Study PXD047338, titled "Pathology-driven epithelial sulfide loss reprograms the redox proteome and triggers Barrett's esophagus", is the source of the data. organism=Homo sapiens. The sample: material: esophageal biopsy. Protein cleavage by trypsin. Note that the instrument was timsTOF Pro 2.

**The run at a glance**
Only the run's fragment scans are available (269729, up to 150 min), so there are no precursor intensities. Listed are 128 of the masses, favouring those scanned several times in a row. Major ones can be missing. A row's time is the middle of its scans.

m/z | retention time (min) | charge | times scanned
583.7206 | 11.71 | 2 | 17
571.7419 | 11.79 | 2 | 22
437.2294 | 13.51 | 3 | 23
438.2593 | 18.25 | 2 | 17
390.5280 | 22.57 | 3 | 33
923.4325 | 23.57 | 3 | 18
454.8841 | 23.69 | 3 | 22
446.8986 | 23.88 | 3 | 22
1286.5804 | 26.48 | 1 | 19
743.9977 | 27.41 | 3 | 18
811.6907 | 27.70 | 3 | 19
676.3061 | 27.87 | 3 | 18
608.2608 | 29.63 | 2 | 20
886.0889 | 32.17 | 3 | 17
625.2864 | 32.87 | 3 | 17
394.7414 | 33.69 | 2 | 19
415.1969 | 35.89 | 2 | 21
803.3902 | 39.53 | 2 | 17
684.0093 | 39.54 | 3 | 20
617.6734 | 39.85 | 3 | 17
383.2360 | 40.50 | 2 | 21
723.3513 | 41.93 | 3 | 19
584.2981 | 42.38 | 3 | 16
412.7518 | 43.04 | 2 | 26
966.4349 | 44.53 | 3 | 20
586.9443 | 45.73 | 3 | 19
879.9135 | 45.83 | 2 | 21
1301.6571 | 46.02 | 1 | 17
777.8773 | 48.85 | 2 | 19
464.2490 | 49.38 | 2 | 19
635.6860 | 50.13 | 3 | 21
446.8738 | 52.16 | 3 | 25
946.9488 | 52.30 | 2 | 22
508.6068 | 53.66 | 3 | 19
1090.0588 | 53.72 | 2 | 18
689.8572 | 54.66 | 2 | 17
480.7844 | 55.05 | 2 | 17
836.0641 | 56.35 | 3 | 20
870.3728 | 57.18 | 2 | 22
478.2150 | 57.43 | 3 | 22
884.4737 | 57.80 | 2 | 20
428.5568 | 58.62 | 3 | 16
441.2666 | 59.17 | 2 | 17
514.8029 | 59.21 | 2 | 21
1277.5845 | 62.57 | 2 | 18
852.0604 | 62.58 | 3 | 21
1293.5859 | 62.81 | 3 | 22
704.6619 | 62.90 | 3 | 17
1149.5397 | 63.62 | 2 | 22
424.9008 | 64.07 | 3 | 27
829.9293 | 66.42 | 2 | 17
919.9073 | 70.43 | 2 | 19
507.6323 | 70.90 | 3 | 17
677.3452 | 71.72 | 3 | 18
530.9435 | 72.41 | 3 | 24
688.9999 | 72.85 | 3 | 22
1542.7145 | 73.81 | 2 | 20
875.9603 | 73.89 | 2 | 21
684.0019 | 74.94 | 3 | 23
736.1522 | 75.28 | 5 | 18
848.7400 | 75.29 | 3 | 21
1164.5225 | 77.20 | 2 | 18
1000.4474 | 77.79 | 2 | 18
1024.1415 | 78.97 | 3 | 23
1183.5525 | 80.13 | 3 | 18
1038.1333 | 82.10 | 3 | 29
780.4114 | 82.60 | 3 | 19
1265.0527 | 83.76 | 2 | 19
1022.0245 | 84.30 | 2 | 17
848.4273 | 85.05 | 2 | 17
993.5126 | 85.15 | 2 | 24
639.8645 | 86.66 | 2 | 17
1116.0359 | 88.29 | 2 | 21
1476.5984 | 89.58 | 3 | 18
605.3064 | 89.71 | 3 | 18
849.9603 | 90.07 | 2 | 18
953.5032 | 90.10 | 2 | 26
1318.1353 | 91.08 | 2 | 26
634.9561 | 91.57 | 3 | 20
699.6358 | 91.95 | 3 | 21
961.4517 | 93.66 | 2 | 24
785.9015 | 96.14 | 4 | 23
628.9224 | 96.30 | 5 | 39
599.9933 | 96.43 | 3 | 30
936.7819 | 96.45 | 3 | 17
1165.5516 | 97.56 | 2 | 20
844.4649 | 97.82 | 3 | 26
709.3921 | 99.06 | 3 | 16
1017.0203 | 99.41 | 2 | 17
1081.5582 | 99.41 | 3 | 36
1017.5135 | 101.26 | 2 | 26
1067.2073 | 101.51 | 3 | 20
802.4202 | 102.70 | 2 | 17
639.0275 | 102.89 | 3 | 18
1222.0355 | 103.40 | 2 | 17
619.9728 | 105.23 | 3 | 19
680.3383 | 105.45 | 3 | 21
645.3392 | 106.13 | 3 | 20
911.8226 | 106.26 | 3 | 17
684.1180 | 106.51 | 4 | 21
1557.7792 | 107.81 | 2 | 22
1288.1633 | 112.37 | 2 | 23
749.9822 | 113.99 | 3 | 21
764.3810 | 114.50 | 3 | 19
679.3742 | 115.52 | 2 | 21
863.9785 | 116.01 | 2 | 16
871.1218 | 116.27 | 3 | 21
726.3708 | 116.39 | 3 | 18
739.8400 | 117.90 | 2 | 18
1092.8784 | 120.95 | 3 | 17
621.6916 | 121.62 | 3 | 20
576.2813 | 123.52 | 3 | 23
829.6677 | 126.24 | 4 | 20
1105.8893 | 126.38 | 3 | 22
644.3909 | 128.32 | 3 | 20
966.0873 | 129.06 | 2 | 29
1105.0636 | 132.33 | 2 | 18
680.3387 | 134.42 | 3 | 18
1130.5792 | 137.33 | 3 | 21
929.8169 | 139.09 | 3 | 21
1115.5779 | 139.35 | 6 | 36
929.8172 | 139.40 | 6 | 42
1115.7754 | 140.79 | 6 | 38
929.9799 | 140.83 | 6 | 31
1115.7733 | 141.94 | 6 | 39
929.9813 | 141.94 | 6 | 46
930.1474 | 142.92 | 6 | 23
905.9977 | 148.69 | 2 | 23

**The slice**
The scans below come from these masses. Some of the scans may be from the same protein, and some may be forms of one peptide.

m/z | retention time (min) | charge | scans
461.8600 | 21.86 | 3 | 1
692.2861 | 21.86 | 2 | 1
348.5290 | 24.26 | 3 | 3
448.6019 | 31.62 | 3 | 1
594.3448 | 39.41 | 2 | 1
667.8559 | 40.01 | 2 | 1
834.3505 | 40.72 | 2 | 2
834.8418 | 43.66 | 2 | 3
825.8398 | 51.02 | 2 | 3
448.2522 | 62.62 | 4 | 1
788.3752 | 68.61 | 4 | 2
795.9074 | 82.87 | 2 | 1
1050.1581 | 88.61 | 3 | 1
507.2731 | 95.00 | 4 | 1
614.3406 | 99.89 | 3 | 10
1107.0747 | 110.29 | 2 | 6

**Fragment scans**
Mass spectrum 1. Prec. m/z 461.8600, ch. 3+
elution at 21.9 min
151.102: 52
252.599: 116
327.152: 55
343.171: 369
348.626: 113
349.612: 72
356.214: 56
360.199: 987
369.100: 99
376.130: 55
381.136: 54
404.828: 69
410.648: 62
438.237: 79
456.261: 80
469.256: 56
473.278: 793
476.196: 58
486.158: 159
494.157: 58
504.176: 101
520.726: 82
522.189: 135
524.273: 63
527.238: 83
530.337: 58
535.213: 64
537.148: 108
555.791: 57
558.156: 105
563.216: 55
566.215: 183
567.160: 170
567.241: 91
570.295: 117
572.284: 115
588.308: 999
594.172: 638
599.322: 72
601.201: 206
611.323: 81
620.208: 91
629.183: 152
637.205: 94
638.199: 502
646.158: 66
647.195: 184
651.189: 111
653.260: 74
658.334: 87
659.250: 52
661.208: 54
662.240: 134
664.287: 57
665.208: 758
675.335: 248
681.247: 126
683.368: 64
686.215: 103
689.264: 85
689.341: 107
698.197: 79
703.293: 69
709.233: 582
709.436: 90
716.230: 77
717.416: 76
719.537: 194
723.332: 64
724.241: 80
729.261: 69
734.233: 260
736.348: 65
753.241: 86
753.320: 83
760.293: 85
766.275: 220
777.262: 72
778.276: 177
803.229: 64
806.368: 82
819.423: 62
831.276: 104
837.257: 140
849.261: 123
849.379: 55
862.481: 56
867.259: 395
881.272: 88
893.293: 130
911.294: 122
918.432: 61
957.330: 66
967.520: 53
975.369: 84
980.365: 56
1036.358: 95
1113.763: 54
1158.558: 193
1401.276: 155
Fragment ions: 343.171 y3-NH3, 360.199 y3, 369.100 b3, 456.261 y4-NH3, 473.278 y4, 570.295 y5-H2O, 588.308 y5, 638.199 b6, 675.335 y6, 709.233 b7, 893.293 b9-H2O, 911.294 b9, 918.432 y9
Potential peptides:
#1 TENPGDASDLQGR plus an aluminium ion in place of three protons (+23.958 Da), site not determined	high, 90%

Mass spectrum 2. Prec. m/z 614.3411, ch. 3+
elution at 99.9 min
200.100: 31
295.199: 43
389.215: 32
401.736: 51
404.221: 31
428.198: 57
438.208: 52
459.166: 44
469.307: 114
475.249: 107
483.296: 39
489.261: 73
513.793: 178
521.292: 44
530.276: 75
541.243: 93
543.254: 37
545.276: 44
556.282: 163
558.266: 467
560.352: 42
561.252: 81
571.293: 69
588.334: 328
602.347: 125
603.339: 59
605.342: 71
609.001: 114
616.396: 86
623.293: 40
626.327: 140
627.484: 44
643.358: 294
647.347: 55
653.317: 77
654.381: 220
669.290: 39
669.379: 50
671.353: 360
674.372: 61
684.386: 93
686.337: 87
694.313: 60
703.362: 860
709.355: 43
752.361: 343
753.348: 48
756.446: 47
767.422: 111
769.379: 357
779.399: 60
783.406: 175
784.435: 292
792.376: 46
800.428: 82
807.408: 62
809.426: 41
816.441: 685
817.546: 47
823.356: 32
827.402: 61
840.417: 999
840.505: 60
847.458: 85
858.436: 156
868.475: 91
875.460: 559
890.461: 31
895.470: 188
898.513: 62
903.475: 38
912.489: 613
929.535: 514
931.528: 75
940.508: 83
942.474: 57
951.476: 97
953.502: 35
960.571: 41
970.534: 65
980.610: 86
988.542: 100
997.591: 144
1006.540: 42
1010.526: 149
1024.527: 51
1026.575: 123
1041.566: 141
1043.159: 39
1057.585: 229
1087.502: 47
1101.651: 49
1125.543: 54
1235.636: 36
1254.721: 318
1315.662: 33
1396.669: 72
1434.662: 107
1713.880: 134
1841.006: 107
Fragment ions: 475.249 y4, 541.243 b4-NH3, 543.254 int(YEHL), 558.266 b4, 588.334 y5, 643.358 a5, 671.353 b5, 686.337 y6-NH3, 703.362 y6, 784.435 b6, 816.441 y7, 895.470 b7-NH3, 912.489 b7, 929.535 y8, 1057.585 y9, 1841.006 p
Potential peptides:
#1 KYEHLLQLLDLAQEK	very high, 99%

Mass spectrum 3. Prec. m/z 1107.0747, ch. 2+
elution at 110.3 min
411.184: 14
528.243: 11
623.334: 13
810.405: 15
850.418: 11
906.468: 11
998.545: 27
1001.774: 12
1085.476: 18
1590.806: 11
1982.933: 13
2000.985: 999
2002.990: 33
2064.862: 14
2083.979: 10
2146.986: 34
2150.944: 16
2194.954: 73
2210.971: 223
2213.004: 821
Fragment ions: no assignments
Potential peptides: unassigned

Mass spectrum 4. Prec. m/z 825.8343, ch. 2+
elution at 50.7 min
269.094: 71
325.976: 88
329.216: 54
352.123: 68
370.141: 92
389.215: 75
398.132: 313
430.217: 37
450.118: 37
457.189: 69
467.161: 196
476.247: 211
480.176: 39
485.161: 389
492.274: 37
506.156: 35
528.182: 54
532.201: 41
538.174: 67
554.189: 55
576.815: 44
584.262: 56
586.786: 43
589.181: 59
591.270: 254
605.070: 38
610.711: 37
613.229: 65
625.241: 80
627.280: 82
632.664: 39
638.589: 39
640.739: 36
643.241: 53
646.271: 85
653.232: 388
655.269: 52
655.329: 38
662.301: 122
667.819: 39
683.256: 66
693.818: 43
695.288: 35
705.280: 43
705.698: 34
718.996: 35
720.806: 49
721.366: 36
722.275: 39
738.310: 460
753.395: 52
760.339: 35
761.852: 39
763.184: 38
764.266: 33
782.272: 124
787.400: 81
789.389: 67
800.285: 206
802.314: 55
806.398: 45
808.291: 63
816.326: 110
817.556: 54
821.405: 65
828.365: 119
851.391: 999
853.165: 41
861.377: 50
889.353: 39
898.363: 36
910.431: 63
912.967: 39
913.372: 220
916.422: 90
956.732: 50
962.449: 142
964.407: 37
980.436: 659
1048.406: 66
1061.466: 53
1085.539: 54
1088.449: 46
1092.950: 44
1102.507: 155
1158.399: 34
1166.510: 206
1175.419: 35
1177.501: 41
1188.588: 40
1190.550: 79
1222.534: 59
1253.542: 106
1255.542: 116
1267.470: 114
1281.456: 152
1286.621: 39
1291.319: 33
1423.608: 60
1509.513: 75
Fragment ions: 389.215 y4, 398.132 b4, 467.161 b5-H2O, 476.247 y5, 485.161 b5, 532.201 int(ESWE), 591.270 y6, 627.280 y11++, 653.232 b6-H2O, 738.310 y7, 782.272 b7-H2O, 787.400 y8-CH4SO, 800.285 b7, 851.391 y8, 913.372 b8, 980.436 y9, 1158.399 b10-NH3, 1166.510 y10, 1175.419 b10, 1253.542 y11
Potential peptides:
#1 N(-17.03)NGESWELM(+15.99)DSAGNK	very low, 35%
#2 NN(-17.03)GESWELM(+15.99)DSAGNK	very low, 35%
#3 something else	very low, 30%
The doubt is over which residue is modified.

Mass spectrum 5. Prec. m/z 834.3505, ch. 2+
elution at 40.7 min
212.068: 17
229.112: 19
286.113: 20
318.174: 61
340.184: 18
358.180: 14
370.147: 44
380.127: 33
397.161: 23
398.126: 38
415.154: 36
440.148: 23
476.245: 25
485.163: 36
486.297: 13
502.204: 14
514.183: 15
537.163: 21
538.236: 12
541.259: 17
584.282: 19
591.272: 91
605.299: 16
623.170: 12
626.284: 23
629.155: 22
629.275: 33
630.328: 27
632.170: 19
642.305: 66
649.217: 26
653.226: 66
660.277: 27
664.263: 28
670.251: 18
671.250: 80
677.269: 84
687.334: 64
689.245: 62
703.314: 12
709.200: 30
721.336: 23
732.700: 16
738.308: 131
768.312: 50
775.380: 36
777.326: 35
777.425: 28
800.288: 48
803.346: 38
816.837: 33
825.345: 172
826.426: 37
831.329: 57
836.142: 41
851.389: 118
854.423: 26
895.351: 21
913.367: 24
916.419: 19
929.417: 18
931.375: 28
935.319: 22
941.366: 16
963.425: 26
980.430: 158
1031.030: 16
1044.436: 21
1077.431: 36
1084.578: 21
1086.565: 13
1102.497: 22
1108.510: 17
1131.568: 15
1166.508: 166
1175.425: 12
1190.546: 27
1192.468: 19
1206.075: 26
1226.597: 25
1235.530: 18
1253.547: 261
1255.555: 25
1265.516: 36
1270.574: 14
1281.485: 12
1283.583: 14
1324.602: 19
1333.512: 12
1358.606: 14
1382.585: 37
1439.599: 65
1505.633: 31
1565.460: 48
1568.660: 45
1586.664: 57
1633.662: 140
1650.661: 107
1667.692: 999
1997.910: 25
Fragment ions: 212.068 b2-NH3, 286.113 b3, 318.174 y3, 398.126 b4-NH3, 415.154 b4, 476.245 y5, 485.163 b5-NH3, 591.272 y6, 670.251 b6-H2O, 738.308 y7, 768.312 y14-H2O++, 777.326 y14++, 800.288 b7-NH3, 825.345 p-H2O++, 851.389 y8, 913.367 b8-NH3, 980.430 y9, 1077.431 b9, 1166.508 y10, 1175.425 b10-NH3, 1192.468 b10, 1235.530 y11-H2O, 1253.547 y11, 1333.512 b12-NH3, 1382.585 y12, 1439.599 y13, 1667.692 p
Potential peptides:
#1 NNGESWELM(+15.99)DSAGNK	very high, 99%

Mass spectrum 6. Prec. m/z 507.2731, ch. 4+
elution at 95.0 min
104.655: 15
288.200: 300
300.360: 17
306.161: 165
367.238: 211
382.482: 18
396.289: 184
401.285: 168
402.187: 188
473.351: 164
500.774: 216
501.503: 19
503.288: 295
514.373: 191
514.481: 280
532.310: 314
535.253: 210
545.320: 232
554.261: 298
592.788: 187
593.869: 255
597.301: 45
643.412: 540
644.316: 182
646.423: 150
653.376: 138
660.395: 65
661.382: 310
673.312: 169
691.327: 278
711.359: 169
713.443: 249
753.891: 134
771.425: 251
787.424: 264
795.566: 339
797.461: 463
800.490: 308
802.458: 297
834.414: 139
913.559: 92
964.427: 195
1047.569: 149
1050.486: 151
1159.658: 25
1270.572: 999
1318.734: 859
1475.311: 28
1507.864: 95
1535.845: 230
Fragment ions: 288.200 y2, 401.285 y3, 514.373 y4, 643.412 y5, 797.461 y12++, 1270.572 b10, 1318.734 y10
Potential peptides:
#1 YGPDFKDRYQIELLLR	high, 90%

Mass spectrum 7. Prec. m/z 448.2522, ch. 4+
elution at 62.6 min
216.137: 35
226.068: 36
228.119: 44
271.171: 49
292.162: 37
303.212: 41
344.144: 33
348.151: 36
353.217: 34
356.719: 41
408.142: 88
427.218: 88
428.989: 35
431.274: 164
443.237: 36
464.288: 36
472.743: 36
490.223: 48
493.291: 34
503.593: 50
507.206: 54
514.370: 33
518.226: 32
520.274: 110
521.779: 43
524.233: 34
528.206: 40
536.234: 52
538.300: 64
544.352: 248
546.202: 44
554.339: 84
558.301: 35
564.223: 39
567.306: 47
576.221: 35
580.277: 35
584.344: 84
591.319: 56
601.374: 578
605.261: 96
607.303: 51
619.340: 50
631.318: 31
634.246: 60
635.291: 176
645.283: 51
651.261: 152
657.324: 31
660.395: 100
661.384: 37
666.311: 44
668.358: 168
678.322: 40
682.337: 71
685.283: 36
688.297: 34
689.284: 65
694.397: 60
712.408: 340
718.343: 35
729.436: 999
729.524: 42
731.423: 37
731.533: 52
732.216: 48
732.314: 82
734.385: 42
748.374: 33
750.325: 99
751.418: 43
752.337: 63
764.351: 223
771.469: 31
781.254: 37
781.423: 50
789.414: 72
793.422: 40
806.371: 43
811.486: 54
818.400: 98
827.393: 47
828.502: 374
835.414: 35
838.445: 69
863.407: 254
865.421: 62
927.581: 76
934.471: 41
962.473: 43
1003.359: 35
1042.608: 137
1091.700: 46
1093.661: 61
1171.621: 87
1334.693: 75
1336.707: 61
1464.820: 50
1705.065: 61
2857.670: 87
Fragment ions: 216.137 y3++, 292.162 int(KY), 303.212 y2, 344.144 int(EDV), 431.274 y3, 464.288 y8++, 472.743 b8-H2O++, 507.206 int(YEDV), 520.274 int(LDKY), 536.234 int(DKYE), 544.352 y4, 584.344 y5-NH3, 601.374 y5, 619.340 b5, 712.408 y6-NH3, 729.436 y6, 748.374 b6, 789.414 y13++, 811.486 y7-NH3, 828.502 y7, 835.414 a7, 863.407 b7, 927.581 y8, 962.473 b8, 1042.608 y9, 1171.621 y10, 1334.693 y11
Potential peptides:
#1 VLDKYEDVVQGLQKR	very high, 99%

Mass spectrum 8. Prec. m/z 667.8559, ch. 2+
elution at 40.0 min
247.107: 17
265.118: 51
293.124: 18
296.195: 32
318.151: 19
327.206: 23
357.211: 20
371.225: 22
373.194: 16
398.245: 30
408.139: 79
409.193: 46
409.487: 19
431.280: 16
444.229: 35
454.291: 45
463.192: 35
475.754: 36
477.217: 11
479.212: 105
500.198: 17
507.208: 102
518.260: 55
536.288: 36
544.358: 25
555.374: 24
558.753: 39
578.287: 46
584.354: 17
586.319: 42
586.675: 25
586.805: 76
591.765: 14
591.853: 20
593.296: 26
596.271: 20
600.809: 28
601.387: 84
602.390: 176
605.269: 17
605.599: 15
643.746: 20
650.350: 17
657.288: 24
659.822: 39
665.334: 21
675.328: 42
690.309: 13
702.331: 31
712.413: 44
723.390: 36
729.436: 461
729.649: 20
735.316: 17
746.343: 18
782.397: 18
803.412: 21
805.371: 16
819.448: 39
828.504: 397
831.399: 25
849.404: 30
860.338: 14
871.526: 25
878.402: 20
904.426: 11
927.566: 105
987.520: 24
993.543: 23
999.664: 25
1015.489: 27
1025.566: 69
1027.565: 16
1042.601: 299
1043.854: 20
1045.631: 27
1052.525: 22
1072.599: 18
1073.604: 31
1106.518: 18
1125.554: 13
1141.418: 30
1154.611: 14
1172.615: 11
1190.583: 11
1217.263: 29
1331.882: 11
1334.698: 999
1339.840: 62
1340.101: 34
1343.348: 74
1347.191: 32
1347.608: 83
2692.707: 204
Against scan 7, this peptide measures about 455.28 Da lighter. Recurring here: scan 7's y3, y4, y5, y6, y7, y8 and y9.
Fragment ions: 265.118 a2, 408.139 b3, 431.280 y3, 479.212 a4, 507.208 b4, 544.358 y4, 584.354 y5-NH3, 586.319 y10++, 601.387 y5, 712.413 y6-NH3, 729.436 y6, 828.504 y7, 904.426 b8, 927.566 y8, 1015.489 b9-NH3, 1025.566 y9-NH3, 1042.601 y9, 1154.611 y10-NH3, 1334.698 p
Potential peptides:
#1 YEDVVQGLQKR	very high, 99%

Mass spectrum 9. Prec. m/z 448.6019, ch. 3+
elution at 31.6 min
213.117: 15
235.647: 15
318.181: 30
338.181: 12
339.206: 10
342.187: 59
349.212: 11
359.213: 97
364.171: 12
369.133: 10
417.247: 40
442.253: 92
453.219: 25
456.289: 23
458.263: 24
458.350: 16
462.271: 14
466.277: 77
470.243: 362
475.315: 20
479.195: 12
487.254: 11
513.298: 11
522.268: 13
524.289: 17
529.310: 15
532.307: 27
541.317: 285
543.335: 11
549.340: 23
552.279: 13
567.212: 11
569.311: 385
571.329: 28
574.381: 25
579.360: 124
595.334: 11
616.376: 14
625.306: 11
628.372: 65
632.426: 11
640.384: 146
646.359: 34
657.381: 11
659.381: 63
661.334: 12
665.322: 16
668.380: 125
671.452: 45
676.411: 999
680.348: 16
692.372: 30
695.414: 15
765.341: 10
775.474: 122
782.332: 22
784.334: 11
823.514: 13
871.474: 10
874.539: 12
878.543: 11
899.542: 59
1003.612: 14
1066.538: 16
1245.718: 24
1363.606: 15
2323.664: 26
Fragment ions: 338.181 y2, 342.187 b3, 442.253 a4, 453.219 b4-NH3, 466.277 y3, 470.243 b4, 541.317 a5, 552.279 b5-NH3, 569.311 b5, 579.360 y4, 640.384 a6, 659.381 y5-NH3, 668.380 b6, 676.411 y5, 775.474 y6, 874.539 y7
Potential peptides:
#1 RGQQVVPLKYR	very high, 99%

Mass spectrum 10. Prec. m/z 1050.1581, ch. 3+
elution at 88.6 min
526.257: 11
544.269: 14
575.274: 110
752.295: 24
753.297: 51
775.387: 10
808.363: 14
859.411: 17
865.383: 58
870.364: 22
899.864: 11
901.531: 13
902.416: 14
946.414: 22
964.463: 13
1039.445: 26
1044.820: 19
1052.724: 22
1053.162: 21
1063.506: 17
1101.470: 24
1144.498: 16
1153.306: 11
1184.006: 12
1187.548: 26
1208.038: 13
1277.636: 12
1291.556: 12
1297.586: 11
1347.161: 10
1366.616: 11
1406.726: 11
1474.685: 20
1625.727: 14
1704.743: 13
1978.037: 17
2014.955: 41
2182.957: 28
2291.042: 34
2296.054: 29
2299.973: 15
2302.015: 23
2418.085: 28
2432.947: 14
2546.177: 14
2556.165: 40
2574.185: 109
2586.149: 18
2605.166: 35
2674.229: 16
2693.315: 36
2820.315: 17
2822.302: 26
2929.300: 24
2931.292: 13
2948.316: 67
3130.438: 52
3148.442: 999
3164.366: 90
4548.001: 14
Fragment ions: no assignments
Potential peptides: unknown

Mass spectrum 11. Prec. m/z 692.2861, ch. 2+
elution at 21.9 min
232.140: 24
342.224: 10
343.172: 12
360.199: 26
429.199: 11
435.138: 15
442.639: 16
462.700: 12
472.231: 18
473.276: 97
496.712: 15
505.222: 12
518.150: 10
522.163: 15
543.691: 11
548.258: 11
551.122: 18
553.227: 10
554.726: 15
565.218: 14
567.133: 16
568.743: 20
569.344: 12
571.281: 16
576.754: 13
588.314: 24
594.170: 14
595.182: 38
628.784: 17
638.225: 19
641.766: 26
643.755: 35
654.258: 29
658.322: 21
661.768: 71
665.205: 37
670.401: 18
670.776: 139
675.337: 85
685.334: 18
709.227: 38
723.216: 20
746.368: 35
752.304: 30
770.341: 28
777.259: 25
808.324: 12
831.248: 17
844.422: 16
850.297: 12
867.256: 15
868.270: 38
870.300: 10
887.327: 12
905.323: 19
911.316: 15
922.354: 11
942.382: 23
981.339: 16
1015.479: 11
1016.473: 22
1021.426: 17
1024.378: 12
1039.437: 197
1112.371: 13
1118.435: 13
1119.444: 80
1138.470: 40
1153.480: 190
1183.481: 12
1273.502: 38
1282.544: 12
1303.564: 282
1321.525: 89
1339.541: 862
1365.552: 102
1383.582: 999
Same neutral mass as scan 1, in a different charge state and at about the same time. A modification may sit on another residue here, which would move the fragments between the two sites. Shared peaks include that scan's b7, y3, y4, y5 and y6.
Fragment ions: 232.140 y2, 343.172 y3-NH3, 360.199 y3, 473.276 y4, 571.281 y5-NH3, 588.314 y5, 641.766 y12++, 658.322 y6-NH3, 675.337 y6, 709.227 b7, 746.368 y7, 942.382 y9, 1021.426 y10-H2O, 1024.378 b10, 1039.437 y10, 1153.480 y11
Potential peptides:
#1 TENPGDASDLQGR and an aluminium ion in place of three protons (+23.958 Da), position not fixed by the fragments	high, 90%

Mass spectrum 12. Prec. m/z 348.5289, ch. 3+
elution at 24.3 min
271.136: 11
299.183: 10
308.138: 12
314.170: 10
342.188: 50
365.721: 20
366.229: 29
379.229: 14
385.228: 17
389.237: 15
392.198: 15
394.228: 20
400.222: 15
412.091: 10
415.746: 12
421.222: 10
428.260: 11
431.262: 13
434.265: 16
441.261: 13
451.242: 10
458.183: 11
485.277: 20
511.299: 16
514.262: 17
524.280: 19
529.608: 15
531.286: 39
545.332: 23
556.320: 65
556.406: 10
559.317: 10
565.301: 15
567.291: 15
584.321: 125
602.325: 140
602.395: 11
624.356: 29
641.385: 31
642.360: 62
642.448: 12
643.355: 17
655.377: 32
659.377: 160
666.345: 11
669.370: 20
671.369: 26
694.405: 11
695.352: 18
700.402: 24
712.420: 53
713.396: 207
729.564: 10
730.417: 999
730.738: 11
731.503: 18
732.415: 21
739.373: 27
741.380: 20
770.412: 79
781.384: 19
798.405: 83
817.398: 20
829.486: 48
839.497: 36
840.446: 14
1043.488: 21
Fragment ions: 314.170 b3, 342.188 int(ANR), 389.237 y3, 545.332 y4, 642.360 y5-NH3, 659.377 y5, 713.396 y6-NH3, 730.417 y6, 829.486 y7
Potential peptides:
#1 VDVANRLEK	very high, 98%

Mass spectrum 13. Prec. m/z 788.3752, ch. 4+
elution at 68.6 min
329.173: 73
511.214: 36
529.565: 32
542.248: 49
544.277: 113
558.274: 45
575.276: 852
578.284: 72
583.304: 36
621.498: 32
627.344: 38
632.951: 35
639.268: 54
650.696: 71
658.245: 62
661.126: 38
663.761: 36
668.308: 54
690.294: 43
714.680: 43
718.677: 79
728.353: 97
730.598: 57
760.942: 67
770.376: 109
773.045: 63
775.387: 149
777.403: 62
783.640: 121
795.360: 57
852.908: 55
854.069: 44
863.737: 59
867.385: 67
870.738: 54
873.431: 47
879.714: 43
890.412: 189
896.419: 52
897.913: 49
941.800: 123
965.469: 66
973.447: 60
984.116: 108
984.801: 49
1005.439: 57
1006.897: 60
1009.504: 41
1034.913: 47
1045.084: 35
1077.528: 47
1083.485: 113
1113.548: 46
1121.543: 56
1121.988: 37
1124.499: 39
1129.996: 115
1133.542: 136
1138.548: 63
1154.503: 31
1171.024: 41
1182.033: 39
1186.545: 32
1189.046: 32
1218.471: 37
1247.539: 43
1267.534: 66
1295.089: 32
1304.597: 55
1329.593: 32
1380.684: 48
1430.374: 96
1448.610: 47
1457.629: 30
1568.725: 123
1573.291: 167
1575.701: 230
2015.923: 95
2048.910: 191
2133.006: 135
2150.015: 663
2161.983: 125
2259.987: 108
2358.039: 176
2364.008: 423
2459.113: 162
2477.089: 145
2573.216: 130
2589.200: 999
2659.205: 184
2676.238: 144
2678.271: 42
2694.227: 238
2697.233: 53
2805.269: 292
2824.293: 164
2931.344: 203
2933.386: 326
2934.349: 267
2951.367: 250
Fragment ions: 544.277 b5, 575.276 y5, 770.376 b13++, 775.387 y7, 890.412 y8, 984.116 y25+++, 1005.439 y9, 1009.504 b17++, 1138.548 y20++, 1247.539 y11, 1295.089 y22-H2O++, 2358.039 b20-H2O, 2459.113 b21-H2O, 2477.089 b21, 2589.200 y22-H2O, 2676.238 y23-H2O, 2694.227 y23, 2805.269 y24-NH3
Potential peptides:
#1 SLQQSW(+15.99)ELLATHENHLNQDDTVPESSR	very low, 35%
#2 something else	moderate, 65%

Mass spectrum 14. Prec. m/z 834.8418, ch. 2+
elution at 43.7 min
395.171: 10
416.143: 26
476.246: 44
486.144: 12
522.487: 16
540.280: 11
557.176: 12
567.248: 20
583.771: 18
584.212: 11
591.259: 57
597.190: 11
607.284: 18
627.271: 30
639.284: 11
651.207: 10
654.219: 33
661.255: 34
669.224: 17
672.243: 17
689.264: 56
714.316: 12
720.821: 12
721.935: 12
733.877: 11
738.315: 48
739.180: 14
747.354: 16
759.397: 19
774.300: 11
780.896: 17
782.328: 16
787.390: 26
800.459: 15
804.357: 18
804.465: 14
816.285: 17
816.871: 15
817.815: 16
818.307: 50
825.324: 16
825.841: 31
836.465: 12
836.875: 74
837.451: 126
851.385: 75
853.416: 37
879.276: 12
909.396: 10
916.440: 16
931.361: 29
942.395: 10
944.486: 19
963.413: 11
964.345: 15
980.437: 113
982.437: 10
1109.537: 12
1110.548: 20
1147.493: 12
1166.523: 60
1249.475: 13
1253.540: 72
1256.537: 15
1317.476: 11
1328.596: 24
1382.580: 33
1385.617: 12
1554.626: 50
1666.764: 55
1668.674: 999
Compared with scan 5, the neutral mass is about 0.98 Da heavier. Recurring here: that scan's y5, y7, y8, y9, y10, y11 and y12. Moved by the same mass: scan 5's b4 to 416.143.
Fragment ions: 416.143 b4, 476.246 y5, 486.144 b5-NH3, 583.771 y10++, 627.271 y11++, 661.255 a6, 689.264 b6, 738.315 y7, 787.390 y8-CH4SO, 818.307 b7, 825.841 p-H2O++, 851.385 y8, 916.440 y9-CH4SO, 931.361 b8, 963.413 y9-NH3, 980.437 y9, 1166.523 y10, 1253.540 y11, 1382.580 y12, 1554.626 y14, 1668.674 p
Potential peptides:
#1 NN(+0.98)GESWELM(+15.99)DSAGNK	high, 90%
#2 N(+0.98)NGESWELM(+15.99)DSAGNK	very low, 5%
The doubt is over which residue is modified.

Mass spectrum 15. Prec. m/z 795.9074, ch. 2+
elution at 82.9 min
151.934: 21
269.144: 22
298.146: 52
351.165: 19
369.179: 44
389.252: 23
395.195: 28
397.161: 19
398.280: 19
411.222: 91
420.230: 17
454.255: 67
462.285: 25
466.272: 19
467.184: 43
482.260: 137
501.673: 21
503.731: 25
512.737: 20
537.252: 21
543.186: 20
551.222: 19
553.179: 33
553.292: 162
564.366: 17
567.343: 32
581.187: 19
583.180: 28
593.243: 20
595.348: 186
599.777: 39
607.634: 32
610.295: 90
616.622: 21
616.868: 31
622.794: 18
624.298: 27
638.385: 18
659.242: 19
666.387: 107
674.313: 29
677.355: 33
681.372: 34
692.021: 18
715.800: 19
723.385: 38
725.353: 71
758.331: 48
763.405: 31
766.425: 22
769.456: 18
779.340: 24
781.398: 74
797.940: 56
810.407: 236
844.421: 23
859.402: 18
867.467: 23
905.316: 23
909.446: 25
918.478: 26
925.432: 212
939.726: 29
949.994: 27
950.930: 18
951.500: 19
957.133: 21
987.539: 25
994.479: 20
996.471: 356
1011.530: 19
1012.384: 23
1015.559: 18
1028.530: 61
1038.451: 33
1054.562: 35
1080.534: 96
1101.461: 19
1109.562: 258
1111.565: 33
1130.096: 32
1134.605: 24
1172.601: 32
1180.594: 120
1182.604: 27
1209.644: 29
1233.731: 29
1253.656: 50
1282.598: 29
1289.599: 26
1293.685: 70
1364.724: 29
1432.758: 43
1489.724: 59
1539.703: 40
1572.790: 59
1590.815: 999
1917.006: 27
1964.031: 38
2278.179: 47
Fragment ions: 411.222 b4, 482.260 b5, 595.348 b6, 610.295 y5, 638.385 a7, 666.387 b7, 723.385 y6, 763.405 b8-H2O, 781.398 b8, 810.407 y7, 925.432 y8, 996.471 y9, 1109.562 y10, 1180.594 y11, 1253.656 b13, 1293.685 y12, 1364.724 y13, 1590.815 p
Potential peptides:
#1 PEALALADSLGSQYR	very high, 99%

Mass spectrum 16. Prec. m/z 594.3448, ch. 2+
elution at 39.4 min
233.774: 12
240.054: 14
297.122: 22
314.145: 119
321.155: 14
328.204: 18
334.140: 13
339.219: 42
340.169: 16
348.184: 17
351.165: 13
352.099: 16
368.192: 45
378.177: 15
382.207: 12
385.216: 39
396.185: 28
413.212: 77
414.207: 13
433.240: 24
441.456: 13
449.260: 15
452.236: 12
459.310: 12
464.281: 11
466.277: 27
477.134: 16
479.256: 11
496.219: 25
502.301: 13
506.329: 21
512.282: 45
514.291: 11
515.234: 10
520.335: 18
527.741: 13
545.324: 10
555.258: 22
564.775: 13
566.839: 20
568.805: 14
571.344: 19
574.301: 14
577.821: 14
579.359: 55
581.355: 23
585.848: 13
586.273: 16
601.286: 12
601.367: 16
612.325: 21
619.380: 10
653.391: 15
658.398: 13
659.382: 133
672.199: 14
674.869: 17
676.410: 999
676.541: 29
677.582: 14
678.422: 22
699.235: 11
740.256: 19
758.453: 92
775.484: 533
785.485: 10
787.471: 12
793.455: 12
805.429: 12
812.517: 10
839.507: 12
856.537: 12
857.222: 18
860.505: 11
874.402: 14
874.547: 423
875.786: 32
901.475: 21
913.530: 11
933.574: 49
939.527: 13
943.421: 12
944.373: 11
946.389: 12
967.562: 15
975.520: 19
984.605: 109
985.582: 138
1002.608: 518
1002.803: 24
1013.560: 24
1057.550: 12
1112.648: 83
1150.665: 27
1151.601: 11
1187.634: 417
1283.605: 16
Compared with scan 9, the neutral mass is about 156.11 Da lighter. The peaks in common include that scan's y3, y4, y5, y6 and y7. Shifted by that mass: that scan's b5 to 413.212 (b4 here), b6 to 512.282 (b5 here).
Fragment ions: 297.122 b3-NH3, 314.145 b3, 321.155 y2-NH3, 385.216 a4, 396.185 b4-NH3, 413.212 b4, 466.277 y3, 502.301 int(PLKY), 512.282 b5, 579.359 y4, 659.382 y5-NH3, 676.410 y5, 758.453 y6-NH3, 775.484 y6, 874.547 y7, 985.582 y8-NH3, 1002.608 y8
Potential peptides:
#1 GQQVVPLKYR	very high, 99%

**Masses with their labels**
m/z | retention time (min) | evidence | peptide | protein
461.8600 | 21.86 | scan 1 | TENPGDASDLQGR plus an aluminium ion in place of three protons (+23.958 Da), site not determined | PPL
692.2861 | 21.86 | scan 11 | TENPGDASDLQGR plus an aluminium ion in place of three protons (+23.958 Da), site not determined | PPL
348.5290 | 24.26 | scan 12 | VDVANRLEK | PPL
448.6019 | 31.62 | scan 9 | RGQQVVPLKYR | PPL
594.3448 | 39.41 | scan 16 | GQQVVPLKYR | PPL
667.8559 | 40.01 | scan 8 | YEDVVQGLQKR | PPL
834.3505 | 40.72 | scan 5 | NNGESWELM(+15.99)DSAGNK | PPL
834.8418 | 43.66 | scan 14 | NN(+0.98)GESWELM(+15.99)DSAGNK (site uncertain) | PPL
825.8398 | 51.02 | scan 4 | N(-17.03)NGESWELM(+15.99)DSAGNK (only a guess) | PPL, if the peptide is right
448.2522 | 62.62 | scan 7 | VLDKYEDVVQGLQKR | PPL
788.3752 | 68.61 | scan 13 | SLQQSW(+15.99)ELLATHENHLNQDDTVPESSR (only a guess) | PPL, if the peptide is right
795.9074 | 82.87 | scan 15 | PEALALADSLGSQYR | PPL
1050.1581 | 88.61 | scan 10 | unknown | -
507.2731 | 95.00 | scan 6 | YGPDFKDRYQIELLLR | PPL
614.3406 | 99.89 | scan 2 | KYEHLLQLLDLAQEK | PPL
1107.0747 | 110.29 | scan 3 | unknown | -

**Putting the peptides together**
- Scans 1, 2, 5, 6, 7, 8, 9, 11, 12, 14, 15 and 16: 10 peptides of Periplakin (PPL, O60437). These scans cover residues 347-362, 370-394, 428-442, 457-471, 493-505 and 596-619 of its 1756 residues. Scans 4 and 13 may belong here too.